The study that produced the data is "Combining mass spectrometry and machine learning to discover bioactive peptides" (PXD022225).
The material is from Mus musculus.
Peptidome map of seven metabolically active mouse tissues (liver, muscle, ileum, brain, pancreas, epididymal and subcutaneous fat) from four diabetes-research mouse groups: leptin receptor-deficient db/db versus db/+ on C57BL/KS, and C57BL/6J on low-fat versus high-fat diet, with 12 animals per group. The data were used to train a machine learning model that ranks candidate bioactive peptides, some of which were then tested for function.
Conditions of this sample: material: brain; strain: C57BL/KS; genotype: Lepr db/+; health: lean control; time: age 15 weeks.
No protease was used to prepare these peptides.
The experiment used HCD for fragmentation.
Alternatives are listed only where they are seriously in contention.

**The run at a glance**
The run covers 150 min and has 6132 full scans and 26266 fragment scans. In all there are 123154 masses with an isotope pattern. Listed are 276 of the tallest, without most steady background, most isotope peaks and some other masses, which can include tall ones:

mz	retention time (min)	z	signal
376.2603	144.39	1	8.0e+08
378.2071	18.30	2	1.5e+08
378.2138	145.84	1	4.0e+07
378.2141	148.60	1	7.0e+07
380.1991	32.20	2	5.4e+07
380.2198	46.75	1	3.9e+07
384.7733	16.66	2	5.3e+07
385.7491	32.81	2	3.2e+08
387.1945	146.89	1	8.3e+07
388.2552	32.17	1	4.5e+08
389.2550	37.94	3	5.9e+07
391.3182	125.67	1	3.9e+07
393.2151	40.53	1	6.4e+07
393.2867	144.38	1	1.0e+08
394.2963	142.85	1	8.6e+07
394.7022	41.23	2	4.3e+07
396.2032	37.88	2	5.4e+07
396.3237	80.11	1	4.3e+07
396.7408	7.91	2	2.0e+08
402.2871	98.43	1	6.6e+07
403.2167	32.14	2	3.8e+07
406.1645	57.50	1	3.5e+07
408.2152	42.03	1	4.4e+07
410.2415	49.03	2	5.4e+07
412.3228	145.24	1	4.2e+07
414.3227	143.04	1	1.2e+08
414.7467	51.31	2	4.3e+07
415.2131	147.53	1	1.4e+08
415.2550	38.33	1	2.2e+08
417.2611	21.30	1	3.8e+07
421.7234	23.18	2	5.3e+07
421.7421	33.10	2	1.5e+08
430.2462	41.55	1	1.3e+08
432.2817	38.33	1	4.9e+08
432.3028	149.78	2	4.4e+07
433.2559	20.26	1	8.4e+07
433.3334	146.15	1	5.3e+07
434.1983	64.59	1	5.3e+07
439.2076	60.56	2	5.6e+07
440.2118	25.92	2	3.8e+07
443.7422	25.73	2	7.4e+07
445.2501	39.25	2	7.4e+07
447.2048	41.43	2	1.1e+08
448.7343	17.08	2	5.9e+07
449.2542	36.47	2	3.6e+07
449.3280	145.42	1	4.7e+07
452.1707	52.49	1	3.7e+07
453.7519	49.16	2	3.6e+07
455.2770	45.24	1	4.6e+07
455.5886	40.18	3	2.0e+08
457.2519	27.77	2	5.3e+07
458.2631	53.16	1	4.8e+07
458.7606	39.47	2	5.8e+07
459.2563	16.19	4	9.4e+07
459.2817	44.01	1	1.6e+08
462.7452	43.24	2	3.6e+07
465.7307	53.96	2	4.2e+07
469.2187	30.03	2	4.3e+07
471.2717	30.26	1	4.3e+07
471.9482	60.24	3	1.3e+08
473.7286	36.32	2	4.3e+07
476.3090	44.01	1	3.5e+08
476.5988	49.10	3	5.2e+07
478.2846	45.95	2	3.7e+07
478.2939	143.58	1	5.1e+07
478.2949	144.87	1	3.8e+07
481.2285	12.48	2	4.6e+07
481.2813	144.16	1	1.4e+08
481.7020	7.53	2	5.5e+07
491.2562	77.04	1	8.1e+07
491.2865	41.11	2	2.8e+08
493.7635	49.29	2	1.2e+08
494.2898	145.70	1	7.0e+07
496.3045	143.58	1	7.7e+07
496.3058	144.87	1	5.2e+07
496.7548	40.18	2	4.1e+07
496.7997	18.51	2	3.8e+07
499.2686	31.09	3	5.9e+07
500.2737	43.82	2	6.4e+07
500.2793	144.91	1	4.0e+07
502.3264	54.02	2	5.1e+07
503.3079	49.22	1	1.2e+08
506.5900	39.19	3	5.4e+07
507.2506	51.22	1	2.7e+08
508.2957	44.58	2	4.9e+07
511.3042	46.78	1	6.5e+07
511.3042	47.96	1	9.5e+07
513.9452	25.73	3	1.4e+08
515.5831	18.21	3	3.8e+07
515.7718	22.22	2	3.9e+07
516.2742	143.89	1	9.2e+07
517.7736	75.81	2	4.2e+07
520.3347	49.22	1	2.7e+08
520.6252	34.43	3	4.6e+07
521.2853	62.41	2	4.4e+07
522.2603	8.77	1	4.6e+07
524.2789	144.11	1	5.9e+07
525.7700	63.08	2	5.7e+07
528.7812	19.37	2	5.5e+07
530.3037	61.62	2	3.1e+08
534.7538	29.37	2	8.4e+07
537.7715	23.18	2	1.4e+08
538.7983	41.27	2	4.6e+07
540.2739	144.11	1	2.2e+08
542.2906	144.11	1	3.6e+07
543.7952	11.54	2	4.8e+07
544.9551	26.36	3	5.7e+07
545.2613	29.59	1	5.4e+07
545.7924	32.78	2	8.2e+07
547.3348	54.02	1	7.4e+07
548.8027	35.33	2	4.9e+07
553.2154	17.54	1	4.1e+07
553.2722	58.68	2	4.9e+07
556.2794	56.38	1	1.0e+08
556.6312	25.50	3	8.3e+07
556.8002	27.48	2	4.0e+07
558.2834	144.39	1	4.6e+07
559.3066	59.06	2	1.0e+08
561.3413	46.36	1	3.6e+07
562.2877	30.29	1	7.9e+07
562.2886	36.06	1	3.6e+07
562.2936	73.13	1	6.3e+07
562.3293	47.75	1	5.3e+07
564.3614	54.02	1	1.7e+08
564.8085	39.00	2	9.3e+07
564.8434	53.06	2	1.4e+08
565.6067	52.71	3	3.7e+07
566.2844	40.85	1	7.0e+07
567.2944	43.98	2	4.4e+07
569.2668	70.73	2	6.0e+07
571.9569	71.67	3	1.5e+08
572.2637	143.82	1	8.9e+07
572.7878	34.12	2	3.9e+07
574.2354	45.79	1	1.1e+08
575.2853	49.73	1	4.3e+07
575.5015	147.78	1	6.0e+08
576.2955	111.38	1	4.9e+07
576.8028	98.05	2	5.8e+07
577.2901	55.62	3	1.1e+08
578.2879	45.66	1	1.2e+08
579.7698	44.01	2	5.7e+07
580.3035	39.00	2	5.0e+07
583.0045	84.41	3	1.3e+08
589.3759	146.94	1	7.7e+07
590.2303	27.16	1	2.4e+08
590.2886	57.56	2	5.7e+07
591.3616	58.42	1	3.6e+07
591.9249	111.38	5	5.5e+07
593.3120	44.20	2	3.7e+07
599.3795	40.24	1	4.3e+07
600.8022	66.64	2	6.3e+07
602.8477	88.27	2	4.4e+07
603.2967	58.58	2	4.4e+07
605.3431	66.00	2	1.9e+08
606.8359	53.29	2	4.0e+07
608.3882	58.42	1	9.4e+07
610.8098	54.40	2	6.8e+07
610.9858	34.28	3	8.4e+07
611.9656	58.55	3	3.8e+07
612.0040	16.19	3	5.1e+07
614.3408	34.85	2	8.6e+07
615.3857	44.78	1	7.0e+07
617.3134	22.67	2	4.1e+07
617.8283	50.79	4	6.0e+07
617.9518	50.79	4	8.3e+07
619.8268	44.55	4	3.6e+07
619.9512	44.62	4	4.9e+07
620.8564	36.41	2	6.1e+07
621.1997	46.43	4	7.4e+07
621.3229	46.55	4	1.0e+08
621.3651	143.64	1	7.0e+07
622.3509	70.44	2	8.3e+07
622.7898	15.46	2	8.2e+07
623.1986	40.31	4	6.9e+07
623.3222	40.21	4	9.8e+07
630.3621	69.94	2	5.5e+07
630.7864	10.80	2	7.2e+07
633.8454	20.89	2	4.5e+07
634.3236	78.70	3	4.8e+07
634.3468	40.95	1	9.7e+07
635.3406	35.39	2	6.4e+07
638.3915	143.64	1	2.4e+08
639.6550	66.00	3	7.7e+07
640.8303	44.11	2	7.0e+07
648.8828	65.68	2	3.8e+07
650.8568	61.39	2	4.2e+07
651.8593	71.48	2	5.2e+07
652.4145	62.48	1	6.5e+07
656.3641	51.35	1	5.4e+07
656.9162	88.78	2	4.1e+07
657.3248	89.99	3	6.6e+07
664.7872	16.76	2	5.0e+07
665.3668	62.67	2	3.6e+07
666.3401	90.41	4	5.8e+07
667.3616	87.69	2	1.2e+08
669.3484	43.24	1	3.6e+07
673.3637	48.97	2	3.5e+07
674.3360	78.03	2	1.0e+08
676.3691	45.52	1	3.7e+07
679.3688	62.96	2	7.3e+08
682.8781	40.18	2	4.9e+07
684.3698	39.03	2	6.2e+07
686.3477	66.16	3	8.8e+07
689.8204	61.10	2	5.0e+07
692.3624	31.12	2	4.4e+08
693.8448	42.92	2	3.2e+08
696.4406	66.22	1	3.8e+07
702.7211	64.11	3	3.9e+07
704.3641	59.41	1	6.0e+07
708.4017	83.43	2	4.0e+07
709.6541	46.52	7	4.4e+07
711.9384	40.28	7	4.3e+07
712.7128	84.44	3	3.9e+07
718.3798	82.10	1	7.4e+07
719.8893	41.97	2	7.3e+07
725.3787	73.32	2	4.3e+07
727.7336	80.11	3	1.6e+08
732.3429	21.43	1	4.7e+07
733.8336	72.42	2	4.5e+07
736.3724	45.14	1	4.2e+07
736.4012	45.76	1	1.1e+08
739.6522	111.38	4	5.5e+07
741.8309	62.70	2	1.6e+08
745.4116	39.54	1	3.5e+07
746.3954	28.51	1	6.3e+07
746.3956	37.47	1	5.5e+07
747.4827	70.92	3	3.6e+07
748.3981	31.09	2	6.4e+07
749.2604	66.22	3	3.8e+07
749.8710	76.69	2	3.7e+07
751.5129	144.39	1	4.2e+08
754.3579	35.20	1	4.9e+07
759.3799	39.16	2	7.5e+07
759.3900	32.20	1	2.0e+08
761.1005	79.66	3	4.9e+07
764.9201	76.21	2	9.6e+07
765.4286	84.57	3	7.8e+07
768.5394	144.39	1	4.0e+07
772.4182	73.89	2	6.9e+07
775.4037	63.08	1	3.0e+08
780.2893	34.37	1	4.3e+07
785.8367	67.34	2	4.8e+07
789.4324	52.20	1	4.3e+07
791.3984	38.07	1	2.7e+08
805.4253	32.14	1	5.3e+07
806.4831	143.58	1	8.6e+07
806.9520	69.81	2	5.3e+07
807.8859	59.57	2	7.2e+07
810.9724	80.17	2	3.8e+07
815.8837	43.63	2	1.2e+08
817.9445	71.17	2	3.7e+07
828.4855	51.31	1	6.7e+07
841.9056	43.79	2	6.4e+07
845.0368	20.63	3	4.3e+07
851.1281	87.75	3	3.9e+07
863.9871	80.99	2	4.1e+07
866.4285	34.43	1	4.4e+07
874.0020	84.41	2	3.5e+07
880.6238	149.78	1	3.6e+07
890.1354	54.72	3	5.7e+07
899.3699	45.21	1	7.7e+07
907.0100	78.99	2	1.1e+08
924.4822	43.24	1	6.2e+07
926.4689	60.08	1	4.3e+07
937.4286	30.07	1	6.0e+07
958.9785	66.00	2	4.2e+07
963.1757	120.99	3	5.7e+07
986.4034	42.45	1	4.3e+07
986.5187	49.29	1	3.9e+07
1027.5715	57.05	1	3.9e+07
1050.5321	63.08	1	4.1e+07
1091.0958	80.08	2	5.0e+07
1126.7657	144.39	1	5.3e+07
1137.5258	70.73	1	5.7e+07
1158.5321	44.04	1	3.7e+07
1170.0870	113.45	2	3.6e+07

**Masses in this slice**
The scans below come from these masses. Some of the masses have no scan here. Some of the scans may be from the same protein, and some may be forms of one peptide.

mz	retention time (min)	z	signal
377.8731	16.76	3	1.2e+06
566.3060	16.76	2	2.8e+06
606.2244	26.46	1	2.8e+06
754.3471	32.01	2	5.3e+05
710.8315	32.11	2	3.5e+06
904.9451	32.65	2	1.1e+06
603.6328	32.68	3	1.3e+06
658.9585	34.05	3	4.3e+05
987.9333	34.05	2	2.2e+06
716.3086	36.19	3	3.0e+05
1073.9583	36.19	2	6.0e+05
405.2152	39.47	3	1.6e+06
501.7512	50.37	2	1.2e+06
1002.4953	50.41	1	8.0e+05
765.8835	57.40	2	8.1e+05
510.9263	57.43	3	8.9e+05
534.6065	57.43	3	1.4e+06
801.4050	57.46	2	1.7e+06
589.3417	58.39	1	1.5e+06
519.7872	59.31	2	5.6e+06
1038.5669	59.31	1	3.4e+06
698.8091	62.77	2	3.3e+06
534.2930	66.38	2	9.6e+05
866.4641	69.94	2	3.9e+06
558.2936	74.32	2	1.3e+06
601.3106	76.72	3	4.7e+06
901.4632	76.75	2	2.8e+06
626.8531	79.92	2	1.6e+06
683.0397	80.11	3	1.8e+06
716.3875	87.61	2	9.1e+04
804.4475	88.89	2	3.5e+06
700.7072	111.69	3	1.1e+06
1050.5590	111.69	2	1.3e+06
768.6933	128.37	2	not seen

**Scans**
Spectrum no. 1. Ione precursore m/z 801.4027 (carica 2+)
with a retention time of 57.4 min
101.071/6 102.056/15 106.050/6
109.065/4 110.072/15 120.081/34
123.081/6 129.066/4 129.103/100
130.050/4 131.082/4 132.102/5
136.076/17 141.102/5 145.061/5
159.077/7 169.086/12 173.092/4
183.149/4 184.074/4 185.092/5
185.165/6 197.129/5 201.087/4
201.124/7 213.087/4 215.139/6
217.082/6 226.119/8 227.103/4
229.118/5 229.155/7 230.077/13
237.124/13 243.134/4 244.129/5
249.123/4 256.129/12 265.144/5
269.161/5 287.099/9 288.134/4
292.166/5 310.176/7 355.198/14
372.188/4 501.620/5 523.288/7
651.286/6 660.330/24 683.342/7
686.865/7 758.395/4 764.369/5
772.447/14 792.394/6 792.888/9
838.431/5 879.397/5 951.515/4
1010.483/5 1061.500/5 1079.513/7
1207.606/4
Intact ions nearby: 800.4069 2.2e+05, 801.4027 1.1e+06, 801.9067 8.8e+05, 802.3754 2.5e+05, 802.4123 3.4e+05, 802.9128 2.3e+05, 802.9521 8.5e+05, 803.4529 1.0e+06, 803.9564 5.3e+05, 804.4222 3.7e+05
Candidate sequences:
1. NDGLNHLDSLKGTFA	0.99
Source protein: Beta-globin (Hbb-bs, A8DUK4)
Peak labels: [(237.124, "y2"), (523.288, "y5"), (838.431, "y8"), (951.515, "y9"), (686.865, "y13²⁺"), (230.077, "b2"), (287.099, "b3"), (651.286, "b6"), (764.369, "b7"), (879.397, "b8"), (1079.513, "b10"), (1207.606, "b11"), (683.342, "b13²⁺"), (1061.500, "b10-H2O"), (792.394, "prec-H2O²⁺"), (792.888, "prec-NH3²⁺"), (110.072, "immonium H"), (120.081, "immonium F")]

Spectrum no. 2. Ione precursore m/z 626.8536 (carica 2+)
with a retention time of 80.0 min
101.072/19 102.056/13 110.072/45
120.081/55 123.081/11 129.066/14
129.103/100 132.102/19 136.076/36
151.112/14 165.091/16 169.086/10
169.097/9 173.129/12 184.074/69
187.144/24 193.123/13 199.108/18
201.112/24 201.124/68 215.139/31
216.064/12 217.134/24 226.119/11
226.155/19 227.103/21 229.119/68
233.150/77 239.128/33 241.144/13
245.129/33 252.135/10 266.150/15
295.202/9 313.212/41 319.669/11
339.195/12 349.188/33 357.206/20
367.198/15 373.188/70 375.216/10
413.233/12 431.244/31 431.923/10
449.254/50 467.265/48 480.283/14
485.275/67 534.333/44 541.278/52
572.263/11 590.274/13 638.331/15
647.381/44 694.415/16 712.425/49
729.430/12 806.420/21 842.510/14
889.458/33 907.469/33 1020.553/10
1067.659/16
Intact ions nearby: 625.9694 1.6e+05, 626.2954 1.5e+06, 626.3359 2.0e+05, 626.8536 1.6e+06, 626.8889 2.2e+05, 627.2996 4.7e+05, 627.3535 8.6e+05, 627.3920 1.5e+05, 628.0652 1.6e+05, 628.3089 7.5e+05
Candidate sequences:
1. PFQPAPPATLTL	0.99
Source protein: Epsin-1 (Epn1, Q80VP1)
Peak labels: [(132.102, "y1"), (233.150, "y2"), (712.425, "y7"), (245.129, "b2"), (373.188, "b3"), (541.278, "b5"), (638.331, "b6"), (806.420, "b8"), (907.469, "b9"), (1020.553, "b10"), (215.139, "y2-H2O"), (694.415, "y7-H2O"), (889.458, "b9-H2O"), (217.134, "a2"), (266.150, "internal-PAP"), (367.198, "internal-PPAT"), (480.283, "internal-PPATL"), (101.072, "immonium Q"), (120.081, "immonium F")]

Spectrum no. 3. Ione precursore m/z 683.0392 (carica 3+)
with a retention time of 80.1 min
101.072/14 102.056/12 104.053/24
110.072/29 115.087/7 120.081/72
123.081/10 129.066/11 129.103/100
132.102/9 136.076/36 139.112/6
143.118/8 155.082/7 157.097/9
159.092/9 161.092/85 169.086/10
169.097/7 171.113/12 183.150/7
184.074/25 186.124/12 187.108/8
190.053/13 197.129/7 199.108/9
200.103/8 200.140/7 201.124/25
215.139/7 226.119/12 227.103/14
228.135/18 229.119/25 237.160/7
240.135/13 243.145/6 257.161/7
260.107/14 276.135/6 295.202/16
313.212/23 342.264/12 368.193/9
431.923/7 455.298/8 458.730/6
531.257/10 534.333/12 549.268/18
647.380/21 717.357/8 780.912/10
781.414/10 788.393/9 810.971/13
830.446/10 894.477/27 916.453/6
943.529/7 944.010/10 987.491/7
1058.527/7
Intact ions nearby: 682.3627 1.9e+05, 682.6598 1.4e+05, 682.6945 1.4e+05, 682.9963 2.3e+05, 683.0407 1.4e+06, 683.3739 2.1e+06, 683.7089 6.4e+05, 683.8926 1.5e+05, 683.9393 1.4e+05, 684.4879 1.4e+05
Candidate sequences:
1. GKDFTPAAQAAFQKVVAGVAA	0.99
Source protein: Beta-globin (Hbb-bs, A8DUK4)
Peak labels: [(161.092, "y2"), (186.124, "b2"), (549.268, "b5"), (717.357, "b7"), (788.393, "b8"), (916.453, "b9"), (458.730, "b9²⁺"), (987.491, "b10"), (1058.527, "b11"), (780.912, "b15²⁺"), (830.446, "b16²⁺"), (894.477, "b18²⁺"), (944.010, "b19²⁺"), (169.097, "b2-NH3"), (531.257, "b5-H2O"), (228.135, "internal-VAG"), (240.135, "internal-PAA"), (368.193, "internal-PAAQ"), (455.298, "internal-QKVV"), (101.072, "immonium Q"), (120.081, "immonium F"), (781.414, "b15²⁺ isotope")]

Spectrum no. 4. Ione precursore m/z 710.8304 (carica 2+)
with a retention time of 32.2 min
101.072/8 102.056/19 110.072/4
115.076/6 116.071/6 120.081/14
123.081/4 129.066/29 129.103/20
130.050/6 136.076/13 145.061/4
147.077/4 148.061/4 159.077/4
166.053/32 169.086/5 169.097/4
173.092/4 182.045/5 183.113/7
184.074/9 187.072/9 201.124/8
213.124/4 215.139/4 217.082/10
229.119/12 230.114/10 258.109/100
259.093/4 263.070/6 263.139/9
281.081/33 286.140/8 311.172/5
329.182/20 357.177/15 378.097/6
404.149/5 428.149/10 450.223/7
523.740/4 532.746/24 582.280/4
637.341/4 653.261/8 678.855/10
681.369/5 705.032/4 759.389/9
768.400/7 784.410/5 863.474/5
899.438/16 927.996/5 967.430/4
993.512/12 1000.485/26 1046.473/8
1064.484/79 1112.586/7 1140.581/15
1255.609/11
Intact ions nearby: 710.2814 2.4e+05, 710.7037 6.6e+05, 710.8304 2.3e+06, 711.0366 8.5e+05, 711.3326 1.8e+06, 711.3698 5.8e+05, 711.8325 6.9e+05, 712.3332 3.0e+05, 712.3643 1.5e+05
Candidate sequences:
1. AGEVPARSPGAFDM(ox)	0.99
Source protein: Epsin-1 (Epn1, Q80VP1)
Peak labels: [(166.053, "y1"), (281.081, "y2"), (428.149, "y3"), (653.261, "y6"), (967.430, "y9"), (1064.484, "y10"), (532.746, "y10²⁺"), (582.280, "y11²⁺"), (129.066, "b2"), (258.109, "b3"), (357.177, "b4"), (681.369, "b7"), (768.400, "b8"), (993.512, "b11"), (1140.581, "b12"), (1255.609, "b13"), (217.082, "y2-CH4SO"), (263.070, "y2-H2O"), (1000.485, "y10-CH4SO"), (1046.473, "y10-H2O"), (523.740, "y10-H2O²⁺"), (101.072, "a2"), (230.114, "a3"), (329.182, "a4"), (1112.586, "a12"), (159.077, "internal-GE-CO"), (169.097, "internal-PA"), (187.072, "internal-GE"), (201.124, "internal-EV-CO"), (229.119, "internal-EV"), (286.140, "internal-GEV"), (102.056, "immonium E"), (120.081, "immonium F")]

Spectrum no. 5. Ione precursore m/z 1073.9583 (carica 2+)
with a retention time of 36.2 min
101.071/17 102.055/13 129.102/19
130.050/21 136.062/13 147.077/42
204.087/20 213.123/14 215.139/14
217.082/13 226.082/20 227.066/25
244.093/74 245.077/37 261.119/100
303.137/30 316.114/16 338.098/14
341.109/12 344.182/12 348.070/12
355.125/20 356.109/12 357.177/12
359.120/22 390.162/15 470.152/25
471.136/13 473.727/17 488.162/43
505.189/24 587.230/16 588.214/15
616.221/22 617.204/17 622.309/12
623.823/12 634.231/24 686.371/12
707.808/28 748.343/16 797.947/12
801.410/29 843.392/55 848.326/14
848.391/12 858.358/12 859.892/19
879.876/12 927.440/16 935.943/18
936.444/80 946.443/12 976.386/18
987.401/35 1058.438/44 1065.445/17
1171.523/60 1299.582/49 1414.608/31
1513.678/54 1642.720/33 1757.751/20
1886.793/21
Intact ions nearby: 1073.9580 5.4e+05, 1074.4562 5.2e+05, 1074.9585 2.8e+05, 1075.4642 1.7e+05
Candidate sequences:
1. GDGEEQNKEALQDVEDENQ	0.99
Source protein: 14-3-3 protein epsilon (Ywhae, P62259)
Peak labels: [(147.077, "y1"), (261.119, "y2"), (390.162, "y3"), (505.189, "y4"), (634.231, "y5"), (848.326, "y7"), (976.386, "y8"), (359.120, "b4"), (488.162, "b5"), (616.221, "b6"), (858.358, "b8"), (987.401, "b9"), (1058.438, "b10"), (1171.523, "b11"), (1299.582, "b12"), (1414.608, "b13"), (707.808, "b13²⁺"), (1513.678, "b14"), (1642.720, "b15"), (1757.751, "b16"), (1886.793, "b17"), (130.050, "y1-NH3"), (244.093, "y2-NH3"), (617.204, "y5-NH3"), (341.109, "b4-H2O"), (470.152, "b5-H2O"), (748.343, "b14-H2O²⁺"), (1065.445, "prec-NH3²⁺"), (217.082, "internal-ED-CO"), (227.066, "internal-ED-H2O"), (245.077, "internal-ED"), (316.114, "internal-GEE"), (357.177, "internal-LQD"), (101.071, "immonium Q"), (102.055, "immonium E")]

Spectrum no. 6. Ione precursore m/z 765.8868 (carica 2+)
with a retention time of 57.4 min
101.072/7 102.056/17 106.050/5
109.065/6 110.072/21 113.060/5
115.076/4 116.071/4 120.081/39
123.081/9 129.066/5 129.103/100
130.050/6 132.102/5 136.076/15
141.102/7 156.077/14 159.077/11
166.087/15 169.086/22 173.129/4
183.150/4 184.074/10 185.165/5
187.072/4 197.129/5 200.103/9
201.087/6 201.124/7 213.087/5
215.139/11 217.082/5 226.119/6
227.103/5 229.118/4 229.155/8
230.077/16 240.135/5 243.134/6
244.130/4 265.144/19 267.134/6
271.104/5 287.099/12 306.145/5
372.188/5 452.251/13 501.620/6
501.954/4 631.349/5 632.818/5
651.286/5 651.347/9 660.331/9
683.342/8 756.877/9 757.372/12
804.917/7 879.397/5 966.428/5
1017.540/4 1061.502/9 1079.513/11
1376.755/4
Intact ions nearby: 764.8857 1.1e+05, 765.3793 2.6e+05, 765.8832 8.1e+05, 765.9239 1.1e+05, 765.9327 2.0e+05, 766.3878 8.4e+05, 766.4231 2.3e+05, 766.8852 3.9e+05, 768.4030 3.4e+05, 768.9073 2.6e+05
Against scan 1, the neutral mass is about 71.03 Da lighter. The peaks in common include scan 1's b2, b3, b6, b8, b10 and b13²⁺. Moved by the same mass, divided by the ion's charge: scan 1's y2 to 166.087 (y1 here), y5 to 452.251 (y4 here), y13²⁺ to 651.347 (y12²⁺ here).
Candidate sequences:
1. NDGLNHLDSLKGTF	0.99
Source protein: Beta-globin (Hbb-bs, A8DUK4)
Peak labels: [(166.087, "y1"), (267.134, "y2"), (452.251, "y4"), (1017.540, "y9"), (651.347, "y12²⁺"), (230.077, "b2"), (287.099, "b3"), (651.286, "b6"), (879.397, "b8"), (966.428, "b9"), (1079.513, "b10"), (632.818, "b12²⁺"), (683.342, "b13²⁺"), (306.145, "y3-H2O"), (1061.502, "b10-H2O"), (756.877, "prec-H2O²⁺"), (757.372, "prec-NH3²⁺"), (110.072, "immonium H"), (120.081, "immonium F")]

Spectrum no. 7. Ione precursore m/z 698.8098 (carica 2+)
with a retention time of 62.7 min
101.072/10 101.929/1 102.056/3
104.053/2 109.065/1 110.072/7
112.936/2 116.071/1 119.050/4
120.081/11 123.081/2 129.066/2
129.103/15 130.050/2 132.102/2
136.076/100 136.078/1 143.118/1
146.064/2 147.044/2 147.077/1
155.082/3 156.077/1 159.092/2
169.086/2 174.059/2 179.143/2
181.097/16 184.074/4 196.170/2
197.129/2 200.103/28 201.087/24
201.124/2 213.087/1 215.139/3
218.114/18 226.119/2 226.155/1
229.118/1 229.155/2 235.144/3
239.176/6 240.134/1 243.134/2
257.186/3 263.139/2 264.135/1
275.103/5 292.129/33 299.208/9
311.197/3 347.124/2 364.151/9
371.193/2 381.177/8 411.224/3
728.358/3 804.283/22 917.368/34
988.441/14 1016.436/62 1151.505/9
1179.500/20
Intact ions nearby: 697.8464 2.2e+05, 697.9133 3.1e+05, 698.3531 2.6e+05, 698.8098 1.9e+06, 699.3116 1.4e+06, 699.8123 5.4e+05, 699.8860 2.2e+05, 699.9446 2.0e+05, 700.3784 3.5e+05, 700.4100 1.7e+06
Candidate sequences:
1. (ac)-MDDREDLVYQA	0.99
Source protein: 14-3-3 protein epsilon (Ywhae, P62259)
Peak labels: [(218.114, "y2"), (381.177, "y3"), (174.059, "b1"), (804.283, "b6"), (917.368, "b7"), (1016.436, "b8"), (1179.500, "b9"), (200.103, "y2-H2O"), (201.087, "y2-NH3"), (364.151, "y3-NH3"), (146.064, "a1"), (988.441, "a8"), (1151.505, "a9"), (201.124, "internal-DL-CO"), (229.118, "internal-DL"), (235.144, "internal-VY-CO"), (263.139, "internal-VY"), (264.135, "internal-YQ-CO"), (292.129, "internal-YQ"), (101.072, "immonium Q"), (102.056, "immonium E"), (104.053, "immonium M"), (136.076, "immonium Y")]

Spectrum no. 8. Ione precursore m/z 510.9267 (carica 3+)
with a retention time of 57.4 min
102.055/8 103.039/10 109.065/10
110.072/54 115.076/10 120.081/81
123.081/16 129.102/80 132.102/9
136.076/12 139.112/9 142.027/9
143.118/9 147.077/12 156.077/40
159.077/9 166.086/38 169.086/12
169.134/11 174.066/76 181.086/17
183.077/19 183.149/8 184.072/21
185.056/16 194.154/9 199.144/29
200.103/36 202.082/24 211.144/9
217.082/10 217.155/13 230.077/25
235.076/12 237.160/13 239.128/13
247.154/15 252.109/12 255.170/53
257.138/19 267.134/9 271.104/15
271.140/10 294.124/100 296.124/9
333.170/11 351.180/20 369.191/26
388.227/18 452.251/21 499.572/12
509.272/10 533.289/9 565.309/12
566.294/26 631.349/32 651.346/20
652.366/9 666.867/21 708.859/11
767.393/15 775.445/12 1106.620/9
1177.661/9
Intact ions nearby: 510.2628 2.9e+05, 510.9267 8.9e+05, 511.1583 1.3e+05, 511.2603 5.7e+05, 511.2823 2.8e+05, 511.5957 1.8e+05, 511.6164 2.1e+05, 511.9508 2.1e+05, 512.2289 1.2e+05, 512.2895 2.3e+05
Same neutral mass as scan 6, in a different charge state and at about the same time. Recurring here: that scan's b2, y1, y2, y4 and y12²⁺.
Candidate sequences:
1. NDGLNHLDSLKGTF	0.99
Source protein: Beta-globin (Hbb-bs, A8DUK4)
Peak labels: [(166.086, "y1"), (267.134, "y2"), (452.251, "y4"), (652.366, "y6"), (767.393, "y7"), (509.272, "y9²⁺"), (566.294, "y10²⁺"), (651.346, "y12²⁺"), (708.859, "y13²⁺"), (230.077, "b2"), (202.082, "a2"), (110.072, "immonium H"), (120.081, "immonium F")]

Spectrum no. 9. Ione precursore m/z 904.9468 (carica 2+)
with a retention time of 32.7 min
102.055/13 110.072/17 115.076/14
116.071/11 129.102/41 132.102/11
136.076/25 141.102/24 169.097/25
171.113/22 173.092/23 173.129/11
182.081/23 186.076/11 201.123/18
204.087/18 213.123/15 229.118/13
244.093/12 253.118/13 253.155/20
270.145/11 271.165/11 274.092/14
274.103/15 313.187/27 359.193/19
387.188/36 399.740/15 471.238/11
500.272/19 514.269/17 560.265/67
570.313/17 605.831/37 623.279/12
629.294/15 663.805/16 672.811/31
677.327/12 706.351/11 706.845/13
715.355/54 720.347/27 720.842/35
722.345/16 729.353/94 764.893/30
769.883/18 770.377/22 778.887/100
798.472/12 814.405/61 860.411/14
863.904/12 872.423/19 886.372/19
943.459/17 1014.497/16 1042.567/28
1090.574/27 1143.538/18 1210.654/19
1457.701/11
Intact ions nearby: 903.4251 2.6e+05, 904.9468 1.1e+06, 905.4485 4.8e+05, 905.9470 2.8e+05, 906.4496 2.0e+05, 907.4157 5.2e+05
Candidate sequences:
1. ATGNDRKEAAENSLVAY	0.99
Source protein: 14-3-3 protein epsilon (Ywhae, P62259)
Peak labels: [(182.081, "y1"), (253.118, "y2"), (173.092, "b2"), (872.423, "b8"), (943.459, "b9"), (1014.497, "b10"), (1143.538, "b11"), (629.294, "b12²⁺"), (672.811, "b13²⁺"), (1457.701, "b14"), (729.353, "b14²⁺"), (778.887, "b15²⁺"), (814.405, "b16²⁺"), (860.411, "y16-H2O²⁺"), (663.805, "b13-H2O²⁺"), (720.347, "b14-H2O²⁺"), (720.842, "b14-NH3²⁺"), (769.883, "b15-H2O²⁺"), (770.377, "b15-NH3²⁺"), (171.113, "internal-VA"), (173.129, "internal-SL-CO"), (201.123, "internal-SL"), (244.093, "internal-EN"), (514.269, "internal-NDRK"), (102.055, "immonium E"), (136.076, "immonium Y")]

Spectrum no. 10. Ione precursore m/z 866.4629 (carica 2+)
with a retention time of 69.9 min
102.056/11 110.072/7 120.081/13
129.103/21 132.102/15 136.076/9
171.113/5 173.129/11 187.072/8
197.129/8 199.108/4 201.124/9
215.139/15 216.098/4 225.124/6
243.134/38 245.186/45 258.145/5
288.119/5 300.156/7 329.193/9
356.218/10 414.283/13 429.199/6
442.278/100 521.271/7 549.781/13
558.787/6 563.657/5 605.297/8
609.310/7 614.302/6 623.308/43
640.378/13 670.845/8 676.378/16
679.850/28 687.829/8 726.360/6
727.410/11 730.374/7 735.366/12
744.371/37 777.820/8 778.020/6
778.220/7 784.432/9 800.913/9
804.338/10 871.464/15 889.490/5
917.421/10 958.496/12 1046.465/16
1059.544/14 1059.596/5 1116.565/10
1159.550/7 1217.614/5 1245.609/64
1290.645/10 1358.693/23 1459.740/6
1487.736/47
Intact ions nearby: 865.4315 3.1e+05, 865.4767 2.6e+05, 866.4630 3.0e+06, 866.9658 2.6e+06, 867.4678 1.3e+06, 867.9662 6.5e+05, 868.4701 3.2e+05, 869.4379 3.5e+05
Candidate sequences:
1. RTALPTSGSSTGELELL	0.99
Source protein: Epsin-1 (Epn1, Q80VP1)
Peak labels: [(132.102, "y1"), (245.186, "y2"), (1290.645, "y13"), (329.193, "b3"), (442.278, "b4"), (640.378, "b6"), (727.410, "b7"), (784.432, "b8"), (871.464, "b9"), (958.496, "b10"), (1059.544, "b11"), (1116.565, "b12"), (558.787, "b12²⁺"), (1245.609, "b13"), (623.308, "b13²⁺"), (1358.693, "b14"), (679.850, "b14²⁺"), (1487.736, "b15"), (744.371, "b15²⁺"), (800.913, "b16²⁺"), (356.218, "y3-H2O"), (521.271, "b11-H2O²⁺"), (549.781, "b12-H2O²⁺"), (614.302, "b13-H2O²⁺"), (670.845, "b14-H2O²⁺"), (735.366, "b15-H2O²⁺"), (414.283, "a4"), (1217.614, "a13"), (1459.740, "a15"), (171.113, "internal-PT-CO"), (187.072, "internal-GE"), (199.108, "internal-PT"), (215.139, "internal-EL-CO"), (225.124, "internal-EL-H2O"), (243.134, "internal-EL"), (288.119, "internal-TGE"), (300.156, "internal-GEL"), (429.199, "internal-GELE"), (102.056, "immonium E")]

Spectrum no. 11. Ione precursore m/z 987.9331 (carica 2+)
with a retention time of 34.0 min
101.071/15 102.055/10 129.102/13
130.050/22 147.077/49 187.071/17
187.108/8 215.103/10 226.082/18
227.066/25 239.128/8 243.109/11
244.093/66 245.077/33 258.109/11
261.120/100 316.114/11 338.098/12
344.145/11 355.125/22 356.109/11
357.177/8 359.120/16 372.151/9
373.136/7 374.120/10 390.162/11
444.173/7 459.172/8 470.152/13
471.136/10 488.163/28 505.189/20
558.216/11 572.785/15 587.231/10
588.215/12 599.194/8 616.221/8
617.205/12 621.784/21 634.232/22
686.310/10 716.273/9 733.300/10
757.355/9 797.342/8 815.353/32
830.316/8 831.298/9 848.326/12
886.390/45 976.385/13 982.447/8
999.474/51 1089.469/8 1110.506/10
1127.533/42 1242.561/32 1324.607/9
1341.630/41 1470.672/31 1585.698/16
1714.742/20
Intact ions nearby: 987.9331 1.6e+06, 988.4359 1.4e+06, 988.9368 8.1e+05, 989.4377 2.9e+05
Compared with scan 5, the neutral mass is about 172.05 Da lighter. Recurring here: that scan's y1, y2, y3, y4, y5, y7 and y8. Shifted by that mass: that scan's b4 to 187.071 (b2 here), b5 to 316.114 (b3 here), b6 to 444.173 (b4 here), b8 to 686.310 (b6 here), b9 to 815.353 (b7 here).
Candidate sequences:
1. GEEQNKEALQDVEDENQ	0.99
Source protein: 14-3-3 protein epsilon (Ywhae, P62259)
Peak labels: [(147.077, "y1"), (261.120, "y2"), (390.162, "y3"), (505.189, "y4"), (634.232, "y5"), (733.300, "y6"), (848.326, "y7"), (976.385, "y8"), (1089.469, "y9"), (187.071, "b2"), (316.114, "b3"), (444.173, "b4"), (558.216, "b5"), (686.310, "b6"), (815.353, "b7"), (886.390, "b8"), (999.474, "b9"), (1127.533, "b10"), (1242.561, "b11"), (621.784, "b11²⁺"), (1341.630, "b12"), (1470.672, "b13"), (1585.698, "b14"), (1714.742, "b15"), (130.050, "y1-NH3"), (243.109, "y2-H2O"), (244.093, "y2-NH3"), (372.151, "y3-H2O"), (373.136, "y3-NH3"), (488.163, "y4-NH3"), (616.221, "y5-H2O"), (617.205, "y5-NH3"), (716.273, "y6-NH3"), (830.316, "y7-H2O"), (831.298, "y7-NH3"), (797.342, "b7-H2O"), (982.447, "b9-NH3"), (1110.506, "b10-NH3"), (1324.607, "b12-NH3"), (187.108, "internal-DV-CO"), (215.103, "internal-DV"), (227.066, "internal-ED-H2O"), (245.077, "internal-ED"), (258.109, "internal-EQ"), (344.145, "internal-DVE"), (356.109, "internal-EDE-H2O"), (357.177, "internal-LQD"), (359.120, "internal-DEN"), (374.120, "internal-EDE"), (459.172, "internal-DVED"), (101.071, "immonium Q"), (102.055, "immonium E")]

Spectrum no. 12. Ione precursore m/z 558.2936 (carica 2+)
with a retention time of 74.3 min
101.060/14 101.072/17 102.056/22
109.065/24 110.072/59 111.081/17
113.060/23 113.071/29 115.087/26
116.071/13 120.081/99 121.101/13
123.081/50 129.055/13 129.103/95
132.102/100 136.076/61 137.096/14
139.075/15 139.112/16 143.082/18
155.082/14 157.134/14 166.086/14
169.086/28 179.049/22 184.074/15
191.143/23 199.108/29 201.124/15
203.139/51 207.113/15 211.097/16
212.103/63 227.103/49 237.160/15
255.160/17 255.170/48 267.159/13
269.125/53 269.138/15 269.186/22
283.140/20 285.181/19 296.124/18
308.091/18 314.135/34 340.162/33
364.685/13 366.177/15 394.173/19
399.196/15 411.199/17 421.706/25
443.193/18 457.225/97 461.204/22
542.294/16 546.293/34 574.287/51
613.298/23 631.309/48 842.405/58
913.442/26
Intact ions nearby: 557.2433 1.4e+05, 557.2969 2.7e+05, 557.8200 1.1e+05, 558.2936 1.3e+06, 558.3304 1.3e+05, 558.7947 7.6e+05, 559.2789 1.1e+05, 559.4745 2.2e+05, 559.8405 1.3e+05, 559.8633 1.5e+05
Candidate sequences:
1. PESFLGPNAAL	0.99
Source protein: Epsin-1 (Epn1, Q80VP1) (or a close relative)
Peak labels: [(132.102, "y1"), (203.139, "y2"), (542.294, "y6"), (227.103, "b2"), (314.135, "b3"), (461.204, "b4"), (574.287, "b5"), (631.309, "b6"), (842.405, "b8"), (913.442, "b9"), (296.124, "b3-H2O"), (443.193, "b4-H2O"), (613.298, "b6-H2O"), (199.108, "a2"), (546.293, "a5"), (269.125, "internal-GPN"), (283.140, "internal-PNA"), (340.162, "internal-GPNA"), (102.056, "immonium E"), (120.081, "immonium F")]

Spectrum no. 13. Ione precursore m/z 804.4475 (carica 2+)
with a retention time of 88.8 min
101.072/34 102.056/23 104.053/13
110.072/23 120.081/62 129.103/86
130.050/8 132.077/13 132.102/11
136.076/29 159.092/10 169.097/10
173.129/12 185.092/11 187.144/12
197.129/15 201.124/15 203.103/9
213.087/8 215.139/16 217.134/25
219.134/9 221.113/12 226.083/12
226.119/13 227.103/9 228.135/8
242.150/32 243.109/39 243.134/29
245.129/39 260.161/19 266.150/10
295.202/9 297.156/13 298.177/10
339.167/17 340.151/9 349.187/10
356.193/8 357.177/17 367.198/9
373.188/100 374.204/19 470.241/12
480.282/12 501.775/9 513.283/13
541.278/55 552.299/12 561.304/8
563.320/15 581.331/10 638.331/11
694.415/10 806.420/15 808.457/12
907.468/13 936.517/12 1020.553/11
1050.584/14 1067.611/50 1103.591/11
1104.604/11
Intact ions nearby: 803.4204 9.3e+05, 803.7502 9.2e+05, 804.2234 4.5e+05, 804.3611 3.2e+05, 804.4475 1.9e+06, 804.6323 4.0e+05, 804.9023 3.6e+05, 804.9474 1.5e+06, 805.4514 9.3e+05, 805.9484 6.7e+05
Compared with scan 2, this peptide measures about 355.19 Da heavier. The peaks in common include that scan's b2, b3, b5, b6, b8, b9, b10 and y1. Shifted by that mass: that scan's y7 to 1067.611 (y10 here).
Candidate sequences:
1. PFQPAPPATLTLNQL	0.99
Source protein: Epsin-1 (Epn1, Q80VP1)
Peak labels: [(132.102, "y1"), (260.161, "y2"), (374.204, "y3"), (1067.611, "y10"), (245.129, "b2"), (373.188, "b3"), (470.241, "b4"), (541.278, "b5"), (638.331, "b6"), (806.420, "b8"), (907.468, "b9"), (1020.553, "b10"), (242.150, "y2-H2O"), (243.134, "y2-NH3"), (356.193, "y3-H2O"), (357.177, "y3-NH3"), (1050.584, "y10-NH3"), (1103.591, "b11-H2O"), (217.134, "a2"), (513.283, "a5"), (169.097, "internal-PA"), (187.144, "internal-TL-CO"), (197.129, "internal-TL-H2O"), (215.139, "internal-TL"), (226.119, "internal-QP"), (228.135, "internal-LN"), (243.109, "internal-NQ"), (266.150, "internal-PAP"), (297.156, "internal-QPA"), (367.198, "internal-PPAT"), (480.282, "internal-PPATL"), (581.331, "internal-PPATLT"), (101.072, "immonium Q"), (120.081, "immonium F")]

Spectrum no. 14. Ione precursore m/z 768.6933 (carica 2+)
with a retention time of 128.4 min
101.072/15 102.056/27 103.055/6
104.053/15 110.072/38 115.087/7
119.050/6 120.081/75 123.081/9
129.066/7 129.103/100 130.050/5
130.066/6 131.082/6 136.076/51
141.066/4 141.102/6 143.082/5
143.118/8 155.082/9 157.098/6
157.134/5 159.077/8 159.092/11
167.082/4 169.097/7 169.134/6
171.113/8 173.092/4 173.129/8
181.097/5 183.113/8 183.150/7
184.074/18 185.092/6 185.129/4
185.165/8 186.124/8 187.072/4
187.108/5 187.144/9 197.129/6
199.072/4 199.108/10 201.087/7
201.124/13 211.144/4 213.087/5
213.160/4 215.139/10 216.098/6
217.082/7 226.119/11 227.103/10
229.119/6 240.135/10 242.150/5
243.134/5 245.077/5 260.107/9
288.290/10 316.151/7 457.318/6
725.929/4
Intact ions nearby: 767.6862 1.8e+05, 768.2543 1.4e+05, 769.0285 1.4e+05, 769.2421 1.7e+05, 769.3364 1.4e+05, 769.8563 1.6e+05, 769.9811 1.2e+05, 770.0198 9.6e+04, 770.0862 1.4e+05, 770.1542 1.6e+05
Candidate sequences: not identified

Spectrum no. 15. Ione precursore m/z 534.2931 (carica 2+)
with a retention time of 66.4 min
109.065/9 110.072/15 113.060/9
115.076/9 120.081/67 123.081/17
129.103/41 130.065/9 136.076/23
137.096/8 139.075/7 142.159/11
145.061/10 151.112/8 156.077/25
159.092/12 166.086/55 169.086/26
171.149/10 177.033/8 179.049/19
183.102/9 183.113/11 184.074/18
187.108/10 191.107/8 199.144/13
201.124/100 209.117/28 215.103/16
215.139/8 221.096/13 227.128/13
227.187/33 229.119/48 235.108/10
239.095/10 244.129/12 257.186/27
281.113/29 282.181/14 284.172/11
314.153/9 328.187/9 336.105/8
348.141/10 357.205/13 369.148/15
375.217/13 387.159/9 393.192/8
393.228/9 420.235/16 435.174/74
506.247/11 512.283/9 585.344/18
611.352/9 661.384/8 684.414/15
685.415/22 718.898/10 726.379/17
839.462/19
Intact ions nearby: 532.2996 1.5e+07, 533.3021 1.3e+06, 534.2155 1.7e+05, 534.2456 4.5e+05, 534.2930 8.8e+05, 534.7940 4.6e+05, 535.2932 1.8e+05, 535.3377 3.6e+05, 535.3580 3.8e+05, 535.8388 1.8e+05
Candidate sequences:
1. DILDVLDKH	0.99
Source protein: 14-3-3 protein epsilon (Ywhae, P62259)
Peak labels: [(156.077, "y1"), (284.172, "y2"), (512.283, "y4"), (611.352, "y5"), (726.379, "y6"), (839.462, "y7"), (420.235, "y7²⁺"), (229.119, "b2"), (201.124, "a2"), (328.187, "internal-LDV"), (110.072, "immonium H")]

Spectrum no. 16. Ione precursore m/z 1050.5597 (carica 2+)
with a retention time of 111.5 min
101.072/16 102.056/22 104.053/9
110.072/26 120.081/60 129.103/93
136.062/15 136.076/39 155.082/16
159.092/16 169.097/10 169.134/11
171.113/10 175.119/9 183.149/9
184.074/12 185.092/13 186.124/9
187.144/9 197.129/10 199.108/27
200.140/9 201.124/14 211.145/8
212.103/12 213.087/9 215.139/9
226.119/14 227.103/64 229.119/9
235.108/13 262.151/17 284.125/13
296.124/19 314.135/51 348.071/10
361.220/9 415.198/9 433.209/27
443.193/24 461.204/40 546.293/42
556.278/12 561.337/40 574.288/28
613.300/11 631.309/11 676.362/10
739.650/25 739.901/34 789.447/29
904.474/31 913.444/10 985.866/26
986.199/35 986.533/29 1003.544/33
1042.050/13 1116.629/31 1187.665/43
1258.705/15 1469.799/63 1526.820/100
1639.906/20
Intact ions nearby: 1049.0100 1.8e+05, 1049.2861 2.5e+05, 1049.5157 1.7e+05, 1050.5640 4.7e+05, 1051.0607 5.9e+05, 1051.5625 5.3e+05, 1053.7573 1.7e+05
Relative to scan 12, the neutral mass is about 984.53 Da heavier. Recurring here: scan 12's b2, b3, b4, b5, b6 and b9. Shifted by that mass: that scan's y1 to 1116.629 (y10 here), y2 to 1187.665 (y11 here), y6 to 1526.820 (y15 here).
Candidate sequences:
1. PESFLGPNAALVDLDSLVSR	0.99
Source protein: Epsin-1 (Epn1, Q80VP1)
Peak labels: [(175.119, "y1"), (262.151, "y2"), (361.220, "y3"), (561.337, "y5"), (676.362, "y6"), (789.447, "y7"), (904.474, "y8"), (1003.544, "y9"), (1116.629, "y10"), (1187.665, "y11"), (1258.705, "y12"), (1469.799, "y14"), (1526.820, "y15"), (1639.906, "y16"), (227.103, "b2"), (314.135, "b3"), (461.204, "b4"), (574.288, "b5"), (631.309, "b6"), (913.444, "b9"), (296.124, "b3-H2O"), (443.193, "b4-H2O"), (556.278, "b5-H2O"), (613.300, "b6-H2O"), (199.108, "a2"), (433.209, "a4"), (546.293, "a5"), (1042.050, "prec-NH3²⁺"), (155.082, "internal-GP"), (171.113, "internal-LG"), (201.124, "internal-SL"), (212.103, "internal-PN"), (229.119, "internal-DL"), (235.108, "internal-SF"), (102.056, "immonium E"), (120.081, "immonium F")]

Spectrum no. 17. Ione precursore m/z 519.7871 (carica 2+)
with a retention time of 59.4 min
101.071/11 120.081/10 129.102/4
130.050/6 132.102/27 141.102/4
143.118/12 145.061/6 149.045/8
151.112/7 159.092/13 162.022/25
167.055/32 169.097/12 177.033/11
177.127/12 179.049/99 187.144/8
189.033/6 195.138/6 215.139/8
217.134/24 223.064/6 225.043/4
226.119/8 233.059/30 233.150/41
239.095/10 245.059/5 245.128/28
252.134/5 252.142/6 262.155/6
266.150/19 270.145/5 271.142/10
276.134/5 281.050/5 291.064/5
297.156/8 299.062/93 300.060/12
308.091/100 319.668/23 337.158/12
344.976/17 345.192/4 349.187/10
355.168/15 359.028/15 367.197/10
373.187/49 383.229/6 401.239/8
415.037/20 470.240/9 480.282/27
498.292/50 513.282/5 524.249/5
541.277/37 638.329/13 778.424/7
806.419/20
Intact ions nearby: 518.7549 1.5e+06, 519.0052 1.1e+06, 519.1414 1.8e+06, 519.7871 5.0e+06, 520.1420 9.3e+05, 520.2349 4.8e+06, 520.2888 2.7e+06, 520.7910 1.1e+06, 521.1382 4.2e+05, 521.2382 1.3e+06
Relative to scan 2, the neutral mass is about 214.13 Da lighter. Recurring here: that scan's b2, b3, b5, b6, b8, y1 and y2. Moved by the same mass: scan 2's y7 to 498.292 (y5 here).
Candidate sequences:
1. PFQPAPPATL	0.99
Source protein: Epsin-1 (Epn1, Q80VP1)
Peak labels: [(132.102, "y1"), (233.150, "y2"), (401.239, "y4"), (498.292, "y5"), (245.128, "b2"), (373.187, "b3"), (470.240, "b4"), (541.277, "b5"), (638.329, "b6"), (806.419, "b8"), (215.139, "y2-H2O"), (383.229, "y4-H2O"), (480.282, "y5-H2O"), (524.249, "b5-NH3"), (217.134, "a2"), (345.192, "a3"), (513.282, "a5"), (778.424, "a8"), (252.134, "internal-PAT-H2O"), (266.150, "internal-PAP"), (270.145, "internal-PAT"), (297.156, "internal-QPA"), (367.197, "internal-PPAT"), (101.071, "immonium Q"), (120.081, "immonium F")]

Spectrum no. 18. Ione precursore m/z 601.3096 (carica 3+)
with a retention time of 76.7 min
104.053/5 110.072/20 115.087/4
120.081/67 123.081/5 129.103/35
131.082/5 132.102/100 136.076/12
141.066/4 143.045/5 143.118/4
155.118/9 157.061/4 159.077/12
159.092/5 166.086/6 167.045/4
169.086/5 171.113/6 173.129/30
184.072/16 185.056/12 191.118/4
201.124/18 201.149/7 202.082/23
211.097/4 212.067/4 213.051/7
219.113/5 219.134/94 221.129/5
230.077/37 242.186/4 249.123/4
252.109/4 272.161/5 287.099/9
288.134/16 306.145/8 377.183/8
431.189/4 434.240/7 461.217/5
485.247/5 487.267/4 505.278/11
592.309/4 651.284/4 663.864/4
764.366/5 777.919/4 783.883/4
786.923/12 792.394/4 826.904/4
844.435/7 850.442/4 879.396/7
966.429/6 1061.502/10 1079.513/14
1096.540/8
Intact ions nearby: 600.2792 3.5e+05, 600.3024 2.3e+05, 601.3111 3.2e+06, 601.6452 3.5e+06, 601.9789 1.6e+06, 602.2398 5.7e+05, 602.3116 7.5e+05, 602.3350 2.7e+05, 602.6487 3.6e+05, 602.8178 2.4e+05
Relative to scan 1, this peptide measures about 200.12 Da heavier. The peaks in common include that scan's b2, b3, b6, b7, b8 and b10. Shifted by that mass, divided by the ion's charge: scan 1's y13²⁺ to 786.923 (y15²⁺ here).
Candidate sequences:
1. NDGLNHLDSLKGTFASL	0.99
Source protein: Beta-globin (Hbb-bs, A8DUK4)
Peak labels: [(132.102, "y1"), (219.134, "y2"), (786.923, "y15²⁺"), (844.435, "y16²⁺"), (230.077, "b2"), (287.099, "b3"), (651.284, "b6"), (764.366, "b7"), (879.396, "b8"), (966.429, "b9"), (1079.513, "b10"), (792.394, "b15²⁺"), (201.124, "y2-H2O"), (272.161, "y3-H2O"), (777.919, "y15-H2O²⁺"), (212.067, "b2-H2O"), (213.051, "b2-NH3"), (1061.502, "b10-H2O"), (783.883, "b15-NH3²⁺"), (826.904, "b16-H2O²⁺"), (202.082, "a2"), (131.082, "internal-GT-CO"), (141.066, "internal-GT-H2O"), (143.118, "internal-GL-CO"), (159.077, "internal-GT"), (171.113, "internal-GL"), (191.118, "internal-FA-CO"), (219.113, "internal-FA"), (221.129, "internal-TF-CO"), (242.186, "internal-LK"), (249.123, "internal-TF"), (252.109, "internal-NH"), (288.134, "internal-GTF-H2O"), (306.145, "internal-GTF"), (377.183, "internal-GTFA"), (434.240, "internal-KGTF"), (110.072, "immonium H"), (120.081, "immonium F")]

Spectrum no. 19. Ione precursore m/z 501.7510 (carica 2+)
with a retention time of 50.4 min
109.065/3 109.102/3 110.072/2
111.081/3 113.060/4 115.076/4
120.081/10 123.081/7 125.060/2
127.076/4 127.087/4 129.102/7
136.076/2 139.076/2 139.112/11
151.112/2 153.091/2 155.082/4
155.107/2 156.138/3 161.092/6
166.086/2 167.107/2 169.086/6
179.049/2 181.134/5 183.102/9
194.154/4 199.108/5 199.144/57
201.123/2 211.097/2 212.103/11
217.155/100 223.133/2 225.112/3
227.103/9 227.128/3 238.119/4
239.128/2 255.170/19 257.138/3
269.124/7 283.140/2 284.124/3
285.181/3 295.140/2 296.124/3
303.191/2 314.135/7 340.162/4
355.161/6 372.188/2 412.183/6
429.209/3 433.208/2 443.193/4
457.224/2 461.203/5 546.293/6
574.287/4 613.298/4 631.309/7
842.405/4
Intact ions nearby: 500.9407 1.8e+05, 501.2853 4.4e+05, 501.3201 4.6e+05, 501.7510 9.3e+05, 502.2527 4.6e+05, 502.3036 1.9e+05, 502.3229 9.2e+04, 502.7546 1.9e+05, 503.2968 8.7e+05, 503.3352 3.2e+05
Relative to scan 12, this peptide measures about 113.09 Da lighter. Recurring here: that scan's b2, b3, b4, b5, b6 and b8. Moved by the same mass: that scan's y6 to 429.209 (y5 here).
Candidate sequences:
1. PESFLGPNAA	0.99
Source protein: Epsin-1 (Epn1, Q80VP1) (or a close relative)
Peak labels: [(161.092, "y2"), (372.188, "y4"), (429.209, "y5"), (227.103, "b2"), (314.135, "b3"), (461.203, "b4"), (574.287, "b5"), (631.309, "b6"), (842.405, "b8"), (355.161, "y4-NH3"), (412.183, "y5-NH3"), (296.124, "b3-H2O"), (443.193, "b4-H2O"), (613.298, "b6-H2O"), (199.108, "a2"), (433.208, "a4"), (546.293, "a5"), (120.081, "immonium F")]

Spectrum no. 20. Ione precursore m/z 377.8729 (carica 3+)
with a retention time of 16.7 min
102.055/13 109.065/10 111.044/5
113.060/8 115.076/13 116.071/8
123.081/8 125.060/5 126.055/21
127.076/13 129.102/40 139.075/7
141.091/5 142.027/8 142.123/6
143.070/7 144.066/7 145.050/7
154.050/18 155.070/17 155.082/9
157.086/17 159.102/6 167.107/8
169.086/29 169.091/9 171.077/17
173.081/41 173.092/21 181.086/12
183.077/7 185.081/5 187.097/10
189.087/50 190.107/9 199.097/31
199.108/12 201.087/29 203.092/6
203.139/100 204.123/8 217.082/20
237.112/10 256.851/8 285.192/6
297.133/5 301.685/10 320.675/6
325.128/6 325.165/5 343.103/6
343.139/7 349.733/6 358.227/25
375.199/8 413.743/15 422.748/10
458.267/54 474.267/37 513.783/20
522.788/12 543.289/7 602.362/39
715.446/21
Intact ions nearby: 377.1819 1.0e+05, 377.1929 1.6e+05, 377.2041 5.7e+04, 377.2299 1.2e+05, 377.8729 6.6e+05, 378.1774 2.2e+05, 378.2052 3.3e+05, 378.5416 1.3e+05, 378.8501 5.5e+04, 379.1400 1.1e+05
Candidate sequences:
1. SEAEIKVREA	0.99
Source protein: Epsin-1 (Epn1, Q80VP1) (or a close relative)
Peak labels: [(375.199, "y3"), (474.267, "y4"), (602.362, "y5"), (301.685, "y5²⁺"), (715.446, "y6"), (358.227, "y6²⁺"), (422.748, "y7²⁺"), (458.267, "y8²⁺"), (522.788, "y9²⁺"), (217.082, "b2"), (201.087, "y2-H2O"), (413.743, "y7-H2O²⁺"), (513.783, "y9-H2O²⁺"), (189.087, "a2"), (102.055, "immonium E")]

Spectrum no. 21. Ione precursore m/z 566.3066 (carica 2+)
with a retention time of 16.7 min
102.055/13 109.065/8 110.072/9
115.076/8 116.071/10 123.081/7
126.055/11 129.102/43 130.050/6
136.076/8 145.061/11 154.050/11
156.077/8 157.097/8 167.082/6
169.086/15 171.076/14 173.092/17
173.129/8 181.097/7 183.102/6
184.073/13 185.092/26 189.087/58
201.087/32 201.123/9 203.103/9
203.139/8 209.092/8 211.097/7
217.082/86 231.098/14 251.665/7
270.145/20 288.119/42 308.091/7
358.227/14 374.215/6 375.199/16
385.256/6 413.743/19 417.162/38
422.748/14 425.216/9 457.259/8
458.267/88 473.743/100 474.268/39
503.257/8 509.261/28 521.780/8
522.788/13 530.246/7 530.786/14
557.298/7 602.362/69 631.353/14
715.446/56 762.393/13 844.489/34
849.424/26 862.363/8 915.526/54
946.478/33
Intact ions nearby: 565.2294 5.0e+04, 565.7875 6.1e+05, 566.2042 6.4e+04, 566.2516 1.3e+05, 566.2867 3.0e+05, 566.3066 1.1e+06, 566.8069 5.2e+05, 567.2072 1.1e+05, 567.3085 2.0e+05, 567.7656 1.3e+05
The same neutral mass as scan 20, at another charge and at about the same time. The peaks in common include scan 20's y3, y4, y5, y6, y6²⁺, y7²⁺, y8²⁺ and y9²⁺.
Candidate sequences:
1. SEAEIKVREA	0.99
Source protein: Epsin-1 (Epn1, Q80VP1) (or a close relative)
Peak labels: [(375.199, "y3"), (474.268, "y4"), (602.362, "y5"), (715.446, "y6"), (358.227, "y6²⁺"), (844.489, "y7"), (422.748, "y7²⁺"), (915.526, "y8"), (458.267, "y8²⁺"), (522.788, "y9²⁺"), (217.082, "b2"), (288.119, "b3"), (417.162, "b4"), (530.246, "b5"), (457.259, "b8²⁺"), (521.780, "b9²⁺"), (201.087, "y2-H2O"), (413.743, "y7-H2O²⁺"), (189.087, "a2"), (557.298, "prec-H2O²⁺"), (102.055, "immonium E")]

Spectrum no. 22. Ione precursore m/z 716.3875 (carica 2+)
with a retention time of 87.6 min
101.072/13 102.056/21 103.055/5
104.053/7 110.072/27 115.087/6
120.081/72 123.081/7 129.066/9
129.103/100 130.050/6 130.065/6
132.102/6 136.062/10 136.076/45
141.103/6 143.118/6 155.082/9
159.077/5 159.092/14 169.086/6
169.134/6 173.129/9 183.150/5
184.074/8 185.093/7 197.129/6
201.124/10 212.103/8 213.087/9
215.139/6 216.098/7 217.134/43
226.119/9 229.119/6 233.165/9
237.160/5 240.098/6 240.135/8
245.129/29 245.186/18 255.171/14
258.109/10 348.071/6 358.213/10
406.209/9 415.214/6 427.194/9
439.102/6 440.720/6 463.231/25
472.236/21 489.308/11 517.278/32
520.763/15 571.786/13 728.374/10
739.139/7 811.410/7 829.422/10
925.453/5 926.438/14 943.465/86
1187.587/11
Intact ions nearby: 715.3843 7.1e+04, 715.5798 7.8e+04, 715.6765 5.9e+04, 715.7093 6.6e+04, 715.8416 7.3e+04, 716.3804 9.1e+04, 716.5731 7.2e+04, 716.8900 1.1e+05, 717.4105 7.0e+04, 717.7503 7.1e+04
Candidate sequences:
1. PPGPPAPNTNPFLL	0.90
Source protein: Epsin-1 (Epn1, Q80VP1)
Peak labels: [(132.102, "y1"), (245.186, "y2"), (489.308, "y4"), (517.278, "b6"), (728.374, "b8"), (829.422, "b9"), (943.465, "b10"), (1187.587, "b12"), (811.410, "b9-H2O"), (925.453, "b10-H2O"), (926.438, "b10-NH3"), (358.213, "internal-PFL"), (427.194, "internal-PNTN"), (120.081, "immonium F")]

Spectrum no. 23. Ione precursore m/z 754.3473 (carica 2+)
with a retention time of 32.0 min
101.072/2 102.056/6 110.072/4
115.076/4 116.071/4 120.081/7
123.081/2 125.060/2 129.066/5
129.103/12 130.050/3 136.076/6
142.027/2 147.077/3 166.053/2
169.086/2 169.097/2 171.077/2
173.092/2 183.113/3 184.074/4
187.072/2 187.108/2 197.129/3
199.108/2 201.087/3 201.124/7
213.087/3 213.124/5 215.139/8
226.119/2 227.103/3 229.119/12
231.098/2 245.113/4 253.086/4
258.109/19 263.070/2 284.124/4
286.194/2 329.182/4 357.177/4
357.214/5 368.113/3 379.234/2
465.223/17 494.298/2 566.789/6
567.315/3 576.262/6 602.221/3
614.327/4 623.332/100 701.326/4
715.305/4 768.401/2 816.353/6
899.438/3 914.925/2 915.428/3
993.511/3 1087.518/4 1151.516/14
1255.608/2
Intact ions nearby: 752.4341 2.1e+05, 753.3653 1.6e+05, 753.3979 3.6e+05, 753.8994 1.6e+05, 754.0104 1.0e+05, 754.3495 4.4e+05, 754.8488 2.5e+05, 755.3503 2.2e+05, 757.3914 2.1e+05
Against scan 4, the neutral mass is about 87.03 Da heavier. Recurring here: scan 4's b2, b3, b4, b8, b11 and b13. Shifted by that mass, divided by the ion's charge: that scan's y1 to 253.086 (y2 here), y2 to 368.113 (y3 here), y10 to 1151.516 (y11 here), y10²⁺ to 576.262 (y11²⁺ here).
Candidate sequences:
1. AGEVPARSPGAFDM(ox)S	0.99
Source protein: Epsin-1 (Epn1, Q80VP1)
Peak labels: [(253.086, "y2"), (368.113, "y3"), (1151.516, "y11"), (576.262, "y11²⁺"), (129.066, "b2"), (258.109, "b3"), (357.177, "b4"), (768.401, "b8"), (993.511, "b11"), (1255.608, "b13"), (1087.518, "y11-CH4SO"), (101.072, "a2"), (329.182, "a4"), (102.056, "immonium E"), (120.081, "immonium F")]

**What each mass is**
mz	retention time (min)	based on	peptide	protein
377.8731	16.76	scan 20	SEAEIKVREA	Epn1 (or a close relative)
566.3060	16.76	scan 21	SEAEIKVREA	Epn1 (or a close relative)
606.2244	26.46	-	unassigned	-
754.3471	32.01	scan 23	AGEVPARSPGAFDM(ox)S	Epn1
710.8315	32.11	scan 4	AGEVPARSPGAFDM(ox)	Epn1
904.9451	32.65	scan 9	ATGNDRKEAAENSLVAY	Ywhae
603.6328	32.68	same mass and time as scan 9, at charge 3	ATGNDRKEAAENSLVAY	Ywhae
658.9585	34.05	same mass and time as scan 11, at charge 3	GEEQNKEALQDVEDENQ	Ywhae
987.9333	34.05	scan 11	GEEQNKEALQDVEDENQ	Ywhae
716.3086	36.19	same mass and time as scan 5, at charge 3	GDGEEQNKEALQDVEDENQ	Ywhae
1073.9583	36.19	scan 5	GDGEEQNKEALQDVEDENQ	Ywhae
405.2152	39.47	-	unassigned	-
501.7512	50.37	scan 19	PESFLGPNAA	Epn1 (or a close relative)
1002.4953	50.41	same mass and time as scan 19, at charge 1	PESFLGPNAA	Epn1 (or a close relative)
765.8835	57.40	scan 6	NDGLNHLDSLKGTF	Hbb-bs
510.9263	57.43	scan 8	NDGLNHLDSLKGTF	Hbb-bs
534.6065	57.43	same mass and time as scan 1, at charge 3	NDGLNHLDSLKGTFA	Hbb-bs
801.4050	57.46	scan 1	NDGLNHLDSLKGTFA	Hbb-bs
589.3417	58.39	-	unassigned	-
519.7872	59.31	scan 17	PFQPAPPATL	Epn1
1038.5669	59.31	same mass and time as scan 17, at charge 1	PFQPAPPATL	Epn1
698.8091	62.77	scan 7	(ac)-MDDREDLVYQA	Ywhae
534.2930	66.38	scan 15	DILDVLDKH	Ywhae
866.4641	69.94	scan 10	RTALPTSGSSTGELELL	Epn1
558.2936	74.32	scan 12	PESFLGPNAAL	Epn1 (or a close relative)
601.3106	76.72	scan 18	NDGLNHLDSLKGTFASL	Hbb-bs
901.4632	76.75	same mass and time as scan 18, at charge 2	NDGLNHLDSLKGTFASL	Hbb-bs
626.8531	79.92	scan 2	PFQPAPPATLTL	Epn1
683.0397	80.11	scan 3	GKDFTPAAQAAFQKVVAGVAA	Hbb-bs
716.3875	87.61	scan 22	PPGPPAPNTNPFLL	Epn1
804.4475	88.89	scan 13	PFQPAPPATLTLNQL	Epn1
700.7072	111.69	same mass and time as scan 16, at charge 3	PESFLGPNAALVDLDSLVSR	Epn1
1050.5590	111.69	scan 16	PESFLGPNAALVDLDSLVSR	Epn1
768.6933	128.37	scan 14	unassigned	-

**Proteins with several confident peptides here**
- Scans 1, 3, 6, 8 and 18: 4 peptides of Beta-globin (Hbb-bs, A8DUK4). These scans cover residues 73-89 and 120-140 of its 147 residues.
- Scans 2, 4, 10, 12, 13, 16, 17, 19, 20, 21, 22 and 23: 11 peptides of Epsin-1 (Epn1, Q80VP1). These scans cover residues 18-27, 410-441, 470-489, 518-532 and 562-575 of its 575 residues. 3 of the peptides could also come from a close relative.
- Scans 5, 7, 9, 11 and 15: 5 peptides of 14-3-3 protein epsilon (Ywhae, P62259). These scans cover residues 1-11, 99-107, 136-152 and 237-255 of its 255 residues.